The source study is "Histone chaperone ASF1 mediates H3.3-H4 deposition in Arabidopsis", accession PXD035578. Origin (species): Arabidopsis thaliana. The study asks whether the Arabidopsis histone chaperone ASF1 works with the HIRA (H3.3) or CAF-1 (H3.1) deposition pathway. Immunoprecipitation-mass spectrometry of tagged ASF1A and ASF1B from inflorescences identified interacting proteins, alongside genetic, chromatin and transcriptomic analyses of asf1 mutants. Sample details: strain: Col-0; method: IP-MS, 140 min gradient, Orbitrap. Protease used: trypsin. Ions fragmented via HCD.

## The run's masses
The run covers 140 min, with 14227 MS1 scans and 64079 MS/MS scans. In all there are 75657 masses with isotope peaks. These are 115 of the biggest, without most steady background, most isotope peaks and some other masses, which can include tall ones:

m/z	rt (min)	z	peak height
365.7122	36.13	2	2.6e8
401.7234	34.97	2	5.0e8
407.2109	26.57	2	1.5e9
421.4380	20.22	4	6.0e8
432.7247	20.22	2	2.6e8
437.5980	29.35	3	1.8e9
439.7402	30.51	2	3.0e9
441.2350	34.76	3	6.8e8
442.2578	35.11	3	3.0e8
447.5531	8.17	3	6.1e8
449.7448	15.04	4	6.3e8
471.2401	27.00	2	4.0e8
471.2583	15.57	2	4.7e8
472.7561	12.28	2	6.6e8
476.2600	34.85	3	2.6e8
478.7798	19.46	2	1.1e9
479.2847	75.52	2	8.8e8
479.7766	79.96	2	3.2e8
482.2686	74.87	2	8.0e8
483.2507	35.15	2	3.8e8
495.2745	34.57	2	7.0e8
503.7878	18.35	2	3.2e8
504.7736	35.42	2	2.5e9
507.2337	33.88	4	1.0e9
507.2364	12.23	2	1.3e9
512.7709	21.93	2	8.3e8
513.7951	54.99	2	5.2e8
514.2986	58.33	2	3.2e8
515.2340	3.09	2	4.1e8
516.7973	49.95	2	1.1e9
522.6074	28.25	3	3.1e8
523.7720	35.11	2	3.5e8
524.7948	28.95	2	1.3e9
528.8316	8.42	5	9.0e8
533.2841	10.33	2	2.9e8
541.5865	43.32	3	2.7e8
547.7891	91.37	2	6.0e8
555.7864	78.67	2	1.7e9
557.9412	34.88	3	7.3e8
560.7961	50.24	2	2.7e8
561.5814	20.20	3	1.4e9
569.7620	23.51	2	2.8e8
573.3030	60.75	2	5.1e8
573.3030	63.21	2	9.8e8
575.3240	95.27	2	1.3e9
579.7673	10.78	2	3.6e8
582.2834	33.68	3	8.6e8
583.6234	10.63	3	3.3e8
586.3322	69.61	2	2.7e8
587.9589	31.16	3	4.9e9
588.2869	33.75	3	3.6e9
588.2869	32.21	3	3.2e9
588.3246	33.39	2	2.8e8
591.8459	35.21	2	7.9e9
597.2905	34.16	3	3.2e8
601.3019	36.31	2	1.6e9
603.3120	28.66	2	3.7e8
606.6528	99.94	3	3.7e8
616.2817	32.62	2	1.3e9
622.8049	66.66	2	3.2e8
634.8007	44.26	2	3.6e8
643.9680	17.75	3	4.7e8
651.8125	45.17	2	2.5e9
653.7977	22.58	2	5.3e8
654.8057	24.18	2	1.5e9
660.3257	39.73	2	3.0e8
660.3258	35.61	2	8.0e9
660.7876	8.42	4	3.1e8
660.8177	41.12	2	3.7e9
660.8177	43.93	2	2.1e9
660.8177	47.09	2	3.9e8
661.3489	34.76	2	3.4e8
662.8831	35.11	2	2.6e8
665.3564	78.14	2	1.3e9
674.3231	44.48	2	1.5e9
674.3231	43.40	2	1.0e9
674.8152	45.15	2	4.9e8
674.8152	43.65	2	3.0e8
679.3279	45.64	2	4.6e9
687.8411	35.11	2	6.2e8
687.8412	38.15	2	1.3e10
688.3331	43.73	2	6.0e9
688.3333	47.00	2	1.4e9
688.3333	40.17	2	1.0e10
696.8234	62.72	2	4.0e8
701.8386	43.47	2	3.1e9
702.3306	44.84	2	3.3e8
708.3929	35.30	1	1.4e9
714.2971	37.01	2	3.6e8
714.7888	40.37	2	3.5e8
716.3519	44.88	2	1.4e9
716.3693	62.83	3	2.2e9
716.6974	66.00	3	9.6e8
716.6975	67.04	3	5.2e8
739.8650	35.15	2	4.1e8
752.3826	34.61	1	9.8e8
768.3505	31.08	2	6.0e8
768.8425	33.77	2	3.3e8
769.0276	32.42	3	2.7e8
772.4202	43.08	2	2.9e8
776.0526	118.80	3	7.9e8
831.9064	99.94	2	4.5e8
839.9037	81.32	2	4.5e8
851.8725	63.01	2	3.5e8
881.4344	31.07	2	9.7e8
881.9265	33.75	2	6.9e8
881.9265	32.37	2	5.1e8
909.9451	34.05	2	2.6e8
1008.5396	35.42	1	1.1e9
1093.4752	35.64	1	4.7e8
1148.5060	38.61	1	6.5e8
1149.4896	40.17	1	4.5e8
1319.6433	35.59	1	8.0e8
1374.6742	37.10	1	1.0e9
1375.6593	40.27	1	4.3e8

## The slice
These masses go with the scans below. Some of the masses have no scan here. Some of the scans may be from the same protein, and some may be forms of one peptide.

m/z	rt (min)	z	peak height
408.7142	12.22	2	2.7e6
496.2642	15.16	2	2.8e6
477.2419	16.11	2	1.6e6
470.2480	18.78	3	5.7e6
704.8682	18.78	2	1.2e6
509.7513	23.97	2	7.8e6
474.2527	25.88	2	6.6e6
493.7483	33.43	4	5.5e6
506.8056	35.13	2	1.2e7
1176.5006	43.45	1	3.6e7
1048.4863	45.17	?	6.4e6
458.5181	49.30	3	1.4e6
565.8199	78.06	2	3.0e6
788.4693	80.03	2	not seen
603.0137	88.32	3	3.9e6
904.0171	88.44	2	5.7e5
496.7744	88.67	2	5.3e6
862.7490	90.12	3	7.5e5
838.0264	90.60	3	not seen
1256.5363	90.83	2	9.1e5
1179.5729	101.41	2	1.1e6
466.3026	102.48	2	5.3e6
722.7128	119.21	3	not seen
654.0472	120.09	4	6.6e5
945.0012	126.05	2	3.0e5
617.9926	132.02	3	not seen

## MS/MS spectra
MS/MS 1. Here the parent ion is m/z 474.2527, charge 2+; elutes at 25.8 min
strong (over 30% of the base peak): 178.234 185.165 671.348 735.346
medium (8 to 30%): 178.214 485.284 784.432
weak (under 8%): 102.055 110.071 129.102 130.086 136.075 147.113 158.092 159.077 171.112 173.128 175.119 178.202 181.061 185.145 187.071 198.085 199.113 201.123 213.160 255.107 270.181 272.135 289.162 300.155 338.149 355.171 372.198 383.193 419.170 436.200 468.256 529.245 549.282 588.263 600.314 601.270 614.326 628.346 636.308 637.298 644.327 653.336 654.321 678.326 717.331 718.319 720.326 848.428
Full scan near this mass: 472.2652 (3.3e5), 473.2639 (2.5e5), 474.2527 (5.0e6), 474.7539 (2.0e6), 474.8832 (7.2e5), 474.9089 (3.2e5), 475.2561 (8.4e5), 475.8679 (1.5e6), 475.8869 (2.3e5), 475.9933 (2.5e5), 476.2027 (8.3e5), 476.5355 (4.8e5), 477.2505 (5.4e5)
Ranked matches: unidentified

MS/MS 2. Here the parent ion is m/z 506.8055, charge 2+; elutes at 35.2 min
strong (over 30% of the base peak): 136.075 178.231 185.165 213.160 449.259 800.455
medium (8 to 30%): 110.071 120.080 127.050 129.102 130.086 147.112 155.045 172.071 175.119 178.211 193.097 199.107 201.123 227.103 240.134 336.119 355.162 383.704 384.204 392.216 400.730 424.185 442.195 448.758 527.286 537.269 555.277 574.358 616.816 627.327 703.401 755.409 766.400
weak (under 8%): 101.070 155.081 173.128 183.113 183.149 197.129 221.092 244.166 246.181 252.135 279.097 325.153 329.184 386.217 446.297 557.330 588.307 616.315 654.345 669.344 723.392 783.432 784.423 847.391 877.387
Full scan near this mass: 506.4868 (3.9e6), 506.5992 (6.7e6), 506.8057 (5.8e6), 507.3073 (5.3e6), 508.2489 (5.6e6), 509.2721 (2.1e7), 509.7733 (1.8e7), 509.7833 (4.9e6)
Ranked matches: {"VIPEQSIVK": "99%"}
Source protein: DEAD-box ATP-dependent RNA helicase 28 (RH28, Q9ZRZ8)
Explained peaks:
101.070  Imm-Q
129.102  y1-H2O+
130.086  y1-NH3+
147.112  y1+
185.165  a2+
213.160  b2+
246.181  y2+
329.184  int. QSI
355.162  int. PEQ
392.216  y7-NH3++
400.730  y7++
442.195  int. PEQS
446.297  y4+
448.758  y8-NH3++
555.277  int. PEQSI
557.330  y5-NH3+
574.358  y5+
654.345  b6+
703.401  y6+
783.432  y7-NH3+
800.455  y7+

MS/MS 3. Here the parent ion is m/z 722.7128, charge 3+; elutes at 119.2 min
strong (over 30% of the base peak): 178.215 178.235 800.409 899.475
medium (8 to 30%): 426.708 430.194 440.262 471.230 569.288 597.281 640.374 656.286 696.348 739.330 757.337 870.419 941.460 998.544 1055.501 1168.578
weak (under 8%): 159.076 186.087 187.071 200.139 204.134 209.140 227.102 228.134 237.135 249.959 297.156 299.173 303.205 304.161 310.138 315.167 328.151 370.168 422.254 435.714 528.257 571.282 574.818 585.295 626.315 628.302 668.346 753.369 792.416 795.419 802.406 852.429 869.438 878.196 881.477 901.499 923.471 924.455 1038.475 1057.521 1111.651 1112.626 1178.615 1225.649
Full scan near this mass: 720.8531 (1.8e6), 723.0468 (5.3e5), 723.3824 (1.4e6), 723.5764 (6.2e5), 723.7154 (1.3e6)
Ranked matches: {"DAKDPETLANLVVC[+57.0215]SLHVGK": "99%"}
Source protein: Coatomer subunit epsilon-1 (At1g30630, Q9SA78) (or a close relative)
Explained peaks:
159.076  a2+
186.087  int. AN
187.071  b2+
200.139  int. AK
204.134  y2+
209.140  int. HV-CO
227.102  int. PE
228.134  int. NL
237.135  int. HV
297.156  b3-H2O+
299.173  int. LAN
303.205  y3+
310.138  int. PET-H2O
315.167  b3+
328.151  int. PET
370.168  b7-H2O++
422.254  y4-H2O+
426.708  b8-H2O++
430.194  b4+
435.714  b8++
440.262  y4+
471.230  b9++
528.257  b10++
626.315  int. PETLAN
640.374  y6+
656.286  b6+
739.330  b7-H2O+
757.337  b7+
800.409  y7+
870.419  b8+
881.477  y8-H2O+
899.475  y8+
923.471  b17-H2O++
941.460  b9+
998.544  y9+
1038.475  b10-NH3+
1055.501  b10+
1168.578  b11+

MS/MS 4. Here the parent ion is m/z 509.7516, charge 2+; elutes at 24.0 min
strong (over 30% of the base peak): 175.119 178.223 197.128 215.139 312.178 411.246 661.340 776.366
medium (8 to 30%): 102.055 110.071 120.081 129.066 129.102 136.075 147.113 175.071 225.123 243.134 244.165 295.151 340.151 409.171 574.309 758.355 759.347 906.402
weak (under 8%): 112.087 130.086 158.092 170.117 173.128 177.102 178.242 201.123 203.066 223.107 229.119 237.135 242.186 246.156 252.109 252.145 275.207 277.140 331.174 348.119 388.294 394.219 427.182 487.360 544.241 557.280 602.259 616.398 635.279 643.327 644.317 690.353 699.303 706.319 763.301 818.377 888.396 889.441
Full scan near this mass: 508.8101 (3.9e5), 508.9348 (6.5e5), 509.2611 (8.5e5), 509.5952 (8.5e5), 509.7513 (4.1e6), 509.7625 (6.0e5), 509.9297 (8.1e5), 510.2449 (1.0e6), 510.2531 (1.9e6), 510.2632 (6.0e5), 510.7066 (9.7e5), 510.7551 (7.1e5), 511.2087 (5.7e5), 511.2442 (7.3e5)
Ranked matches: {"EIDSYVHR": "99%"}
Source protein: DEAD-box ATP-dependent RNA helicase 28 (RH28, Q9ZRZ8)
Explained peaks:
102.055  a1+
110.071  Imm-H
112.087  Imm-R-NH3
136.075  Imm-Y
158.092  y1-NH3+
175.071  int. DS-CO
175.119  y1+
201.123  int. ID-CO
203.066  int. DS
215.139  a2+
225.123  b2-H2O+
229.119  int. ID
237.135  int. VH
243.134  b2+
295.151  y2-NH3+
312.178  y2+
331.174  y5++
340.151  b3-H2O+
394.219  y3-NH3+
411.246  y3+
427.182  b4-H2O+
557.280  y4-NH3+
574.309  y4+
643.327  y5-H2O+
644.317  y5-NH3+
661.340  y5+
758.355  y6-H2O+
759.347  y6-NH3+
776.366  y6+

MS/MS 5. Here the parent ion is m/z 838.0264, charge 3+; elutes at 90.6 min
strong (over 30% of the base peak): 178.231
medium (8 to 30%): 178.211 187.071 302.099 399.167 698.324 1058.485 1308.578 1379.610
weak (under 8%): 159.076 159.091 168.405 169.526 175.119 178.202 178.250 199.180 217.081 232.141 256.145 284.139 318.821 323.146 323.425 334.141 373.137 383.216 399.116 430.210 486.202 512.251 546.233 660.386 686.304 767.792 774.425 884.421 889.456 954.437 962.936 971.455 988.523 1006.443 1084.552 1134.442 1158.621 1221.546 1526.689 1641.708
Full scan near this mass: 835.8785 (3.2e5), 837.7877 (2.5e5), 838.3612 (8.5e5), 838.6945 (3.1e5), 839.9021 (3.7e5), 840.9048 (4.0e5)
Ranked matches: {"DADAQSPWDFASYSSSVGEEHAR": "99%"}
Source protein: DEAD-box ATP-dependent RNA helicase 28 (RH28, Q9ZRZ8)
Explained peaks:
159.076  a2+
159.091  Imm-W
175.119  y1+
187.071  b2+
256.145  int. PW-CO
284.139  int. PW
302.099  b3+
334.141  int. DFA
373.137  b4+
383.216  y3+
399.167  int. PWD
512.251  y4+
546.233  int. PWDF
698.324  y6+
884.421  y8+
954.437  y9-NH3+
962.936  y17++
971.455  y9+
1006.443  y18++
1058.485  y10+
1221.546  y11+
1308.578  y12+
1379.610  y13+
1526.689  y14+
1641.708  y15+

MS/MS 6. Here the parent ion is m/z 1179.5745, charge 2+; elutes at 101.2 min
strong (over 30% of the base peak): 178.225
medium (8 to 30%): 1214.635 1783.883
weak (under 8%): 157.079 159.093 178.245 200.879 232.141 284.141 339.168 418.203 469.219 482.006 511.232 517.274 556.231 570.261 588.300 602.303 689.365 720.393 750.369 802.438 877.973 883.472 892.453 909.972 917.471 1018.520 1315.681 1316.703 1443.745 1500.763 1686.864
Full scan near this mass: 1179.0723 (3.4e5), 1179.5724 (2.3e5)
Ranked matches: unassigned
Seems to contain ions of: AAGGSETPWGQTPVTDLTAVGEGR [z=2] - y2+ 232.141, y4+ 418.203, y5+ 517.274, y8+ 802.438, y9+ 917.471, y10+ 1018.520, y12+ 1214.635, y13+ 1315.681, y14+ 1443.745, y15+ 1500.763

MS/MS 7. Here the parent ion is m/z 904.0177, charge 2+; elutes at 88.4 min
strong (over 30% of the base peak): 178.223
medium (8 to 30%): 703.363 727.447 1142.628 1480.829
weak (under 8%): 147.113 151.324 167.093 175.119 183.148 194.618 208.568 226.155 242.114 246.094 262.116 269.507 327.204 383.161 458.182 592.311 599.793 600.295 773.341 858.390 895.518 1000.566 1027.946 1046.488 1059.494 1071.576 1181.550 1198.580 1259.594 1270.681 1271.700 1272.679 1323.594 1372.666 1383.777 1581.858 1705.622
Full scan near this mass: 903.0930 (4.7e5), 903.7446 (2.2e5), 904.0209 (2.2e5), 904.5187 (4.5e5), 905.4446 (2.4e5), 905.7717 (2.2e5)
Ranked matches: {"KPTPIQAAC[+57.0215]IPLALTGR": "98%"}
Source protein: DEAD-box ATP-dependent RNA helicase 28 (RH28, Q9ZRZ8)
Explained peaks:
175.119  y1+
226.155  b2+
327.204  b3+
727.447  y7+
1000.566  y9+
1142.628  y11+
1270.681  y12+
1383.777  y13+
1480.829  y14+
1581.858  y15+

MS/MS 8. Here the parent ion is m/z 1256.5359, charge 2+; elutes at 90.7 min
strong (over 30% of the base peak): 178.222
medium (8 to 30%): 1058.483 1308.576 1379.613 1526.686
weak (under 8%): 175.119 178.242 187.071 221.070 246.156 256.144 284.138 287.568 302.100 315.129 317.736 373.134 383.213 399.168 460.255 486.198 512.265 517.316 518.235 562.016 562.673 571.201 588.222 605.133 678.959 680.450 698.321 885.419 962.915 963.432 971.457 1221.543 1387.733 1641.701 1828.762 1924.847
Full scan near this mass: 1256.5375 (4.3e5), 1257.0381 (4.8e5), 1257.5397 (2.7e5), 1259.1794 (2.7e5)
The same neutral mass as scan 5, at another charge and at about the same time. Shared peaks include that scan's y9+, y10+, y11+, y12+, y13+, y14+, y15+ and y17++.
Ranked matches: {"DADAQSPWDFASYSSSVGEEHAR": "99%"}
Source protein: DEAD-box ATP-dependent RNA helicase 28 (RH28, Q9ZRZ8)
Explained peaks:
175.119  y1+
187.071  b2+
246.156  y2+
302.100  b3+
315.129  int. DAQ
373.134  b4+
383.213  y3+
399.168  int. PWD
486.198  int. SPWD
571.201  b6-NH3+
588.222  b6+
698.321  y6+
962.915  y17++
971.457  y9+
1058.483  y10+
1221.543  y11+
1308.576  y12+
1379.613  y13+
1526.686  y14+
1641.701  y15+
1924.847  y17+

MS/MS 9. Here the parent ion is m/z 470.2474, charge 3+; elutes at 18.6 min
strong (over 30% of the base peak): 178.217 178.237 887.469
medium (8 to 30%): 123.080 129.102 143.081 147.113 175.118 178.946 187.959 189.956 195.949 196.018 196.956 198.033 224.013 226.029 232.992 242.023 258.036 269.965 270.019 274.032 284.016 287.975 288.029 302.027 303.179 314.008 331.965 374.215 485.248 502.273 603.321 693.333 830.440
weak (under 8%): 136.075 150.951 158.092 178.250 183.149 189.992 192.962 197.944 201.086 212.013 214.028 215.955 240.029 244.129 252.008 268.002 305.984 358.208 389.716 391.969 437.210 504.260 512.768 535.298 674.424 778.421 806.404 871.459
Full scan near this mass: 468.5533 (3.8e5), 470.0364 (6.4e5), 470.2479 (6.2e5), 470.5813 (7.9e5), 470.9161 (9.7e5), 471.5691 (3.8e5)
Ranked matches: {"AAELHGNLTQAQR": "99%"}
Source protein: DEAD-box ATP-dependent RNA helicase 28 (RH28, Q9ZRZ8)
Explained peaks:
143.081  b2+
158.092  y1-NH3+
175.118  y1+
244.129  a3+
303.179  y2+
374.215  y3+
485.248  y4-NH3+
502.273  y4+
504.260  b5-H2O+
512.768  y9++
603.321  y5+
693.333  b7+
778.421  a8+
806.404  b8+
830.440  y7+
887.469  y8+

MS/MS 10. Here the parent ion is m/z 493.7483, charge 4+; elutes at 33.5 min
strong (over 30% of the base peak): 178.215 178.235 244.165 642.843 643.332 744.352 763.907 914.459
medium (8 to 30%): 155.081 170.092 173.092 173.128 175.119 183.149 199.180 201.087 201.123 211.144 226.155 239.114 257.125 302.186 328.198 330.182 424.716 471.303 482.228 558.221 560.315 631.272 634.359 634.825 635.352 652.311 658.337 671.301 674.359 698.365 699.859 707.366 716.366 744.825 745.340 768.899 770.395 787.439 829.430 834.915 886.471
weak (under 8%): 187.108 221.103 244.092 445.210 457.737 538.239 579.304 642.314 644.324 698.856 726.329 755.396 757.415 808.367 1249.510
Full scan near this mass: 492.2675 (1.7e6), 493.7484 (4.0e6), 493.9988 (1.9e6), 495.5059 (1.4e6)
Ranked matches: {"AENMLEHRDEIYARPK": "99%"}
Source protein: DEAD-box ATP-dependent RNA helicase 28 (RH28, Q9ZRZ8)
Explained peaks:
173.092  a2+
201.087  b2+
226.155  y2-H2O+
244.165  y2+
471.303  y4+
482.228  b8-H2O++
538.239  int. EHRD
642.843  y10++
698.365  y11-H2O++
698.856  y11-NH3++
707.366  y11++
755.396  y12-NH3++
763.907  y12++
829.430  y13++

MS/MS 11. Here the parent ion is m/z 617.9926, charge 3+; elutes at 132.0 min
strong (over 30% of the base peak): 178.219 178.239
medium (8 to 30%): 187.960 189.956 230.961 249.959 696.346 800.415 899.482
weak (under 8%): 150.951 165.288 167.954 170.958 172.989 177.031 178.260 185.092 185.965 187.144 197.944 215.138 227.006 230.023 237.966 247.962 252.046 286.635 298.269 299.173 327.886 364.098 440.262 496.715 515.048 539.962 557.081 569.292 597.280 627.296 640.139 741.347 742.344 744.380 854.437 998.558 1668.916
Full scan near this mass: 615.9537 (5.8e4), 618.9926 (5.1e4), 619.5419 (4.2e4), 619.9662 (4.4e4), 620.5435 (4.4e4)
Compared with scan 3, this peptide measures about 314.16 Da lighter. Shared peaks include that scan's y4+, y7+, y8+ and y9+. Moved by the same mass: scan 3's b9+ to 627.296 (b6+ here), b10+ to 741.347 (b7+ here), b11+ to 854.437 (b8+ here).
Ranked matches: {"DPETLANLVVC[+57.0215]SLHVGK": "90%"}
Source protein: Coatomer subunit epsilon-1 (At1g30630, Q9SA78) (or a close relative)
Explained peaks:
185.092  a2+
440.262  y4+
627.296  b6+
741.347  b7+
800.415  y7+
854.437  b8+
899.482  y8+
998.558  y9+

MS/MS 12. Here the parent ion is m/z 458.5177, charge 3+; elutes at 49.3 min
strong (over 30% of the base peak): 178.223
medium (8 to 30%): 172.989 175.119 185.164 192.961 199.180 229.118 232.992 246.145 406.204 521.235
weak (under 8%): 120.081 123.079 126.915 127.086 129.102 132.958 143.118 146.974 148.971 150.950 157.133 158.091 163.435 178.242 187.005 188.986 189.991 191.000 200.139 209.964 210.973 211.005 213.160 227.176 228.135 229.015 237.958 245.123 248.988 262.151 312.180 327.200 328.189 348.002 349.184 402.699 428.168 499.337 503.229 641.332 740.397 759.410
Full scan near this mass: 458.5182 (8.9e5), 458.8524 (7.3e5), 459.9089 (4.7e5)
Ranked matches: unknown

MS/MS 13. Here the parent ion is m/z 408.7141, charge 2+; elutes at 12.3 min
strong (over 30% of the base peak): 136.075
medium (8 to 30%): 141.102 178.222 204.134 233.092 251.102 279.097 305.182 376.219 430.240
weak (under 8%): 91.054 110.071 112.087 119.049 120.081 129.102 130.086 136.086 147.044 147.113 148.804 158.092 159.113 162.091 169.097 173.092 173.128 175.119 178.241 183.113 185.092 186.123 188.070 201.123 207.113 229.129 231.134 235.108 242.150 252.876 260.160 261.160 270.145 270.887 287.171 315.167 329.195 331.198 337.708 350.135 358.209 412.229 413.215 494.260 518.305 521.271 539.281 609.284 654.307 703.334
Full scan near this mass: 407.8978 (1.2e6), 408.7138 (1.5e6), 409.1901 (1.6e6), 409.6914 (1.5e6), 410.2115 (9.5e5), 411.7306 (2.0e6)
Ranked matches: {"LSADPSAR": "90%"}
Source protein: DEAD-box ATP-dependent RNA helicase 28 (RH28, Q9ZRZ8)
Explained peaks:
112.087  Imm-R-NH3
158.092  y1-NH3+
173.128  a2+
175.119  y1+
183.113  b2-H2O+
201.123  b2+
207.113  y4-NH3++
229.129  y2-NH3+
412.229  y4-H2O+
413.215  y4-NH3+
430.240  y4+
703.334  y7+

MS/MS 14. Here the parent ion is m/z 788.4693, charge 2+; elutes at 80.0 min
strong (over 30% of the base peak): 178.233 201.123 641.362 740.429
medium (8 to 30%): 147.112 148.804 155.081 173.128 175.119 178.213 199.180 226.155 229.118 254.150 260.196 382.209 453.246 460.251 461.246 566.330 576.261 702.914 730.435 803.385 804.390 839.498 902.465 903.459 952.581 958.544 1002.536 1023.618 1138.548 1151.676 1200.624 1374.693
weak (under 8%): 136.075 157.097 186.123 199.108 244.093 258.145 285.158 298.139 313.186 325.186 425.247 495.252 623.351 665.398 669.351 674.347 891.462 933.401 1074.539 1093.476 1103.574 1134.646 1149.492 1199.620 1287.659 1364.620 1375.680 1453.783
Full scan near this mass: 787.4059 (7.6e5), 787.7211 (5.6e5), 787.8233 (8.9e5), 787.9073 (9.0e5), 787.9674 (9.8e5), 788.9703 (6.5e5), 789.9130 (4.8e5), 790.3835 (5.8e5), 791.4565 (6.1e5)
Ranked matches: unidentified

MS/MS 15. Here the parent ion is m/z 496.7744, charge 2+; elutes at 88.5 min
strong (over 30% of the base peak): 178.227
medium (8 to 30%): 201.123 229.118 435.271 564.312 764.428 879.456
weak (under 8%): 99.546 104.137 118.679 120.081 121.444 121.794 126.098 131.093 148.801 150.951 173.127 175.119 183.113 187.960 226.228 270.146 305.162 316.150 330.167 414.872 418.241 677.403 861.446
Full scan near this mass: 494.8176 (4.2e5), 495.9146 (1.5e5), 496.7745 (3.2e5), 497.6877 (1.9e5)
Ranked matches: {"LDSLELFR": "99%"}
Source protein: DEAD-box ATP-dependent RNA helicase 28 (RH28, Q9ZRZ8)
Explained peaks:
120.081  Imm-F
175.119  y1+
201.123  a2+
229.118  b2+
305.162  y2-NH3+
316.150  b3+
330.167  int. SLE
418.241  y3-NH3+
435.271  y3+
564.312  y4+
677.403  y5+
764.428  y6+
861.446  y7-H2O+
879.456  y7+

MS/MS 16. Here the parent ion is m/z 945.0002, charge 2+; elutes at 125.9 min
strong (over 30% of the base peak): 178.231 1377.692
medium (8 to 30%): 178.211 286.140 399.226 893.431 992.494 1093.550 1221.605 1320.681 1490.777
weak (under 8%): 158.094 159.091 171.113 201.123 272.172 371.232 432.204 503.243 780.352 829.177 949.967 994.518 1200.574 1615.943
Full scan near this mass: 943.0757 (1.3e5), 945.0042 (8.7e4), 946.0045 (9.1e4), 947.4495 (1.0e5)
Ranked matches: {"GLDIIGVQTVINYAC[+57.0215]PR": "99%"}
Source protein: DEAD-box ATP-dependent RNA helicase 28 (RH28, Q9ZRZ8)
Explained peaks:
158.094  y1-NH3+
171.113  b2+
201.123  int. TV
272.172  y2+
286.140  b3+
371.232  a4+
399.226  b4+
432.204  y3+
503.243  y4+
780.352  y6+
893.431  y7+
992.494  y8+
1093.550  y9+
1221.605  y10+
1320.681  y11+
1377.692  y12+
1490.777  y13+

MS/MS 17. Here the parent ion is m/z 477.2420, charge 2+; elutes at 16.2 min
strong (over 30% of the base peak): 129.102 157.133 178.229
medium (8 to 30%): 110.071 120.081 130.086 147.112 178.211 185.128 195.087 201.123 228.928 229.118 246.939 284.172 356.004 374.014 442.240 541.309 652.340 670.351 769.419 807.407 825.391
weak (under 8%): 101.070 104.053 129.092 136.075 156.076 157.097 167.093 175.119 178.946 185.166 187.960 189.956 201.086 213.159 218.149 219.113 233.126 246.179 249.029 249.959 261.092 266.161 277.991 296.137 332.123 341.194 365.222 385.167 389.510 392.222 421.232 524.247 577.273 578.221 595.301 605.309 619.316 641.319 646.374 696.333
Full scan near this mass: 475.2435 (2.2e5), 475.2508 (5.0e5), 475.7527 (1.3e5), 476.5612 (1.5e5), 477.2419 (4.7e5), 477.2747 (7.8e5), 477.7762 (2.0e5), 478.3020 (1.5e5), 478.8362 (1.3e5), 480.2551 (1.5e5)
Ranked matches: {"KAEMEFAK": "60%"}
Source protein: DEAD-box ATP-dependent RNA helicase 28 (RH28, Q9ZRZ8), if the peptide is right
Explained peaks:
104.053  Imm-M
120.081  Imm-F
129.102  y1-H2O+
130.086  y1-NH3+
147.112  y1+
201.123  y2-NH3+
218.149  y2+
365.222  y3+
825.391  y7+

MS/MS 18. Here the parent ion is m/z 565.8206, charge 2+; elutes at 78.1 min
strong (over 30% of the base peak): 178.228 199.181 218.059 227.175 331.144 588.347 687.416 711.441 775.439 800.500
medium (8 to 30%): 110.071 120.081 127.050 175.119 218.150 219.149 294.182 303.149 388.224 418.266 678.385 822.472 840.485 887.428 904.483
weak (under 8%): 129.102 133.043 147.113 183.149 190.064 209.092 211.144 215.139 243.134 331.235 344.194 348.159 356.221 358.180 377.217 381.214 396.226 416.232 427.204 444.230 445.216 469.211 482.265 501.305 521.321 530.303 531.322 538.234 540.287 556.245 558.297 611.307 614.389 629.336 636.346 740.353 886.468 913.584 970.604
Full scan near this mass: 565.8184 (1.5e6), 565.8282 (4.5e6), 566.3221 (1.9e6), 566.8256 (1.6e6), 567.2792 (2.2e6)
Ranked matches: {"C[+57.0215]GLIVGGLSVR": "99%"}
Source protein: DEAD-box ATP-dependent RNA helicase 28 (RH28, Q9ZRZ8)
Explained peaks:
133.043  a1+
175.119  y1+
190.064  a2+
218.059  b2+
303.149  a3+
331.144  b3+
344.194  y3-NH3+
416.232  a4+
444.230  b4+
531.322  y5+
588.347  y6+
687.416  y7+
800.500  y8+
913.584  y9+
970.604  y10+
Likely co-fragmented peptide: LIEPLM[+15.9949]SLAK [z=2] - y1+ 147.113, y2+ 218.150, b2+ 227.175, y3+ 331.235, b3+ 356.221, y4+ 418.266, y6+ 678.385, y7+ 775.439, y8+ 904.483

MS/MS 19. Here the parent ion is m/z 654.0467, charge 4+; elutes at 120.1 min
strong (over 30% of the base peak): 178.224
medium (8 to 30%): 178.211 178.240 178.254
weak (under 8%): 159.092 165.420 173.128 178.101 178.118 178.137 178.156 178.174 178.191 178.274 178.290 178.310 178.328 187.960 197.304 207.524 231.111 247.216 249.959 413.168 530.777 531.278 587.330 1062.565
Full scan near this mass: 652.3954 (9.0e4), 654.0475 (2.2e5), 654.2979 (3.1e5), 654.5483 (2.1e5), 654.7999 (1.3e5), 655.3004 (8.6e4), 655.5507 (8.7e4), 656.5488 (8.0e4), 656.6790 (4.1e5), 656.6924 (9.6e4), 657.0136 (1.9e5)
Ranked matches: no confident match

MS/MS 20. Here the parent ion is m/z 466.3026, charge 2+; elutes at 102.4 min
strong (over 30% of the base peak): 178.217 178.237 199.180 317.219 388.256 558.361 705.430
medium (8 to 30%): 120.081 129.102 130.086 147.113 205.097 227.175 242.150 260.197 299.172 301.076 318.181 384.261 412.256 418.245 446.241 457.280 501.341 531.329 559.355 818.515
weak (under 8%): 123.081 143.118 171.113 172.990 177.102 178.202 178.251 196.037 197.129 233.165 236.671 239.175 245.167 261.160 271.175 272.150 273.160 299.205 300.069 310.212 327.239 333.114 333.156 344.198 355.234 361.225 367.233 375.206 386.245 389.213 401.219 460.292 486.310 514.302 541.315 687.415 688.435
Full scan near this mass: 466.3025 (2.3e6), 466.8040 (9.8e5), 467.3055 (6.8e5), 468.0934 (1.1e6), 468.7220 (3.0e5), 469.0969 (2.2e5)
Ranked matches: {"ILFGLAGLK": "99%"}
Source protein: DEAD-box ATP-dependent RNA helicase 28 (RH28, Q9ZRZ8)
Explained peaks:
120.081  Imm-F
129.102  y1-H2O+
130.086  y1-NH3+
143.118  int. GL-CO
147.113  y1+
171.113  int. GL
177.102  int. FG-CO
199.180  a2+
205.097  int. FG
227.175  b2+
233.165  int. LF-CO
242.150  int. GLA
260.197  y2+
261.160  int. LF
299.172  int. GLAG
317.219  y3+
318.181  int. LFG
355.234  int. LAGL
388.256  y4+
501.341  y5+
558.361  y6+
705.430  y7+
818.515  y8+

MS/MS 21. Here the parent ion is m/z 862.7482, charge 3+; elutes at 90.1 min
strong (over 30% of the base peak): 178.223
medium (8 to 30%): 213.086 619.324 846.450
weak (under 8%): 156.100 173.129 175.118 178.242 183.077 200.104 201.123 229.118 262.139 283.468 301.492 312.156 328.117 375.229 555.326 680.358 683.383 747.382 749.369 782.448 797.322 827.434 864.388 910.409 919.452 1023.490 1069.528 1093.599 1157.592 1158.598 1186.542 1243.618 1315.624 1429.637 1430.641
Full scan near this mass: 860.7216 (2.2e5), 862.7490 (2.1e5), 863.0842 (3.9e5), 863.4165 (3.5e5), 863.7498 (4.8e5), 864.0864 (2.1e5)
Ranked matches: {"AQEEMAHLLYGADPDVVQPM[+15.9949]TVR": "99%"}
Source protein: GDSL esterase/lipase ESM1 (ESM1, Q9LJG3)
Explained peaks:
175.118  y1+
183.077  b2-NH3+
200.104  b2+
312.156  int. PDV
375.229  y3+
555.326  y5-CH4SO+
619.324  y5+
683.383  y6-CH4SO+
747.382  y6+
782.448  y7-CH4SO+
797.322  b7+
846.450  y7+
910.409  b8+
1023.490  b9+
1093.599  y10-CH4SO+
1157.592  y10+
1158.598  y10+ isotope
1186.542  b10+
1429.637  b13+
1430.641  b13+ isotope

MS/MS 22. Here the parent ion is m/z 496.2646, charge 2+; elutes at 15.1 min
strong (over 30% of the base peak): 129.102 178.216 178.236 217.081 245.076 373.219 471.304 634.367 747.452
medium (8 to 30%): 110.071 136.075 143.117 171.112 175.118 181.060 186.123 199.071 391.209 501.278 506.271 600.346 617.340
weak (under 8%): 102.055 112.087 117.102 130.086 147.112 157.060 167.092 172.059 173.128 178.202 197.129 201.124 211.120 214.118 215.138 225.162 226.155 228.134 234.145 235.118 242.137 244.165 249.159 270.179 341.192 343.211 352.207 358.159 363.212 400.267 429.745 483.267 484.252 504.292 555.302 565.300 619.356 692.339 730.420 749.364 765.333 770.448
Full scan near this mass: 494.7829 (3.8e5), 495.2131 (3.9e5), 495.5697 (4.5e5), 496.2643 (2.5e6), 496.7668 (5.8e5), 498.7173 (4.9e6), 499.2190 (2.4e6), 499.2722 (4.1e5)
Ranked matches: {"DEIYARPK": "99%"}
Source protein: DEAD-box ATP-dependent RNA helicase 28 (RH28, Q9ZRZ8)
Explained peaks:
102.055  Imm-E
112.087  Imm-R-NH3
129.102  y1-H2O+
130.086  y1-NH3+
136.075  Imm-Y
147.112  y1+
217.081  a2+
226.155  y2-H2O+
244.165  y2+
245.076  b2+
358.159  b3+
391.209  int. YAR
400.267  y3+
429.745  y7-H2O++
471.304  y4+
504.292  int. IYAR
617.340  y5-NH3+
634.367  y5+
730.420  y6-NH3+
747.452  y6+

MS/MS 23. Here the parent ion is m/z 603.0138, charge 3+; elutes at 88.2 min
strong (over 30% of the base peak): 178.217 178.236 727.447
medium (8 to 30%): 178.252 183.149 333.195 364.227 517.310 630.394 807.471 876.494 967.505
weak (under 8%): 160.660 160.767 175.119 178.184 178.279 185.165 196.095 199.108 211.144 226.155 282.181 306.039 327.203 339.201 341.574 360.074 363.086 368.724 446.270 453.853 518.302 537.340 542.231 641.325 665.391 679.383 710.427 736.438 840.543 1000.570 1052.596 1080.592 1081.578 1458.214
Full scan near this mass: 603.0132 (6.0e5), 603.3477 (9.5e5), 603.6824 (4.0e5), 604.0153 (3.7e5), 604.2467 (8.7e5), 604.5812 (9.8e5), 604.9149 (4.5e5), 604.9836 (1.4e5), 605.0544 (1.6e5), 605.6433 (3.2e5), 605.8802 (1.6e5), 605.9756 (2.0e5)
Same neutral mass as scan 7, in a different charge state and at about the same time. Shared peaks include that scan's b2+, b3+, y1+, y7+ and y9+.
Ranked matches: {"KPTPIQAAC[+57.0215]IPLALTGR": "99%"}
Source protein: DEAD-box ATP-dependent RNA helicase 28 (RH28, Q9ZRZ8)
Explained peaks:
175.119  y1+
183.149  int. PI-CO
199.108  int. PT
211.144  int. PI
226.155  b2+
282.181  int. PLA
327.203  b3+
339.201  int. PIQ
364.227  y7++
368.724  b7++
446.270  y4+
517.310  y5+
537.340  b5+
630.394  y6+
665.391  b6+
710.427  y7-NH3+
727.447  y7+
736.438  b7+
807.471  b8+
967.505  b9+
1000.570  y9+
1052.596  a10+
1080.592  b10+

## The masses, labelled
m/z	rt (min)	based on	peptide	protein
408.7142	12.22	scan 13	LSADPSAR	RH28
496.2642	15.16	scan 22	DEIYARPK	RH28
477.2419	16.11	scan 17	KAEMEFAK (uncertain)	RH28, if the peptide is right
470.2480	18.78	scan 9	AAELHGNLTQAQR	RH28
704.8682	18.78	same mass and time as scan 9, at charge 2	AAELHGNLTQAQR	RH28
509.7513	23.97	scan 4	EIDSYVHR	RH28
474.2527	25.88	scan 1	unknown	-
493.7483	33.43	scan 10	AENMLEHRDEIYARPK	RH28
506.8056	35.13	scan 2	VIPEQSIVK	RH28
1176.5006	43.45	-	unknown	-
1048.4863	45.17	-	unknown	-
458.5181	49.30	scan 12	unknown	-
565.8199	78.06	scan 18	C[+57.0215]GLIVGGLSVR	RH28
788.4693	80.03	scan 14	unknown	-
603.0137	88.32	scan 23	KPTPIQAAC[+57.0215]IPLALTGR	RH28
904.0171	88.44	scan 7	KPTPIQAAC[+57.0215]IPLALTGR	RH28
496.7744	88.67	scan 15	LDSLELFR	RH28
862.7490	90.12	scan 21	AQEEMAHLLYGADPDVVQPM[+15.9949]TVR	ESM1
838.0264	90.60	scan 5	DADAQSPWDFASYSSSVGEEHAR	RH28
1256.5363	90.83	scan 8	DADAQSPWDFASYSSSVGEEHAR	RH28
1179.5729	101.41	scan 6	unknown	-
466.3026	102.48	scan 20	ILFGLAGLK	RH28
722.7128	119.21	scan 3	DAKDPETLANLVVC[+57.0215]SLHVGK	At1g30630 (or a close relative)
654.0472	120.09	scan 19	unknown	-
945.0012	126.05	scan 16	GLDIIGVQTVINYAC[+57.0215]PR	RH28
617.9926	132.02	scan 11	DPETLANLVVC[+57.0215]SLHVGK	At1g30630 (or a close relative)

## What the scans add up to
- Scans 2, 4, 5, 7, 8, 9, 10, 13, 15, 16, 18, 20, 22 and 23: 12 peptides of DEAD-box ATP-dependent RNA helicase 28 (RH28, Q9ZRZ8). These scans cover residues 66-88, 189-205, 269-279, 372-379, 430-459, 475-499, 539-547 and 582-597 of its 789 residues. Scan 17 may belong here too.
- Scans 3 and 11: 2 peptides of Coatomer subunit epsilon-1 (At1g30630, Q9SA78). These scans cover residues 236-255 of its 292 residues. Each could also come from a close relative.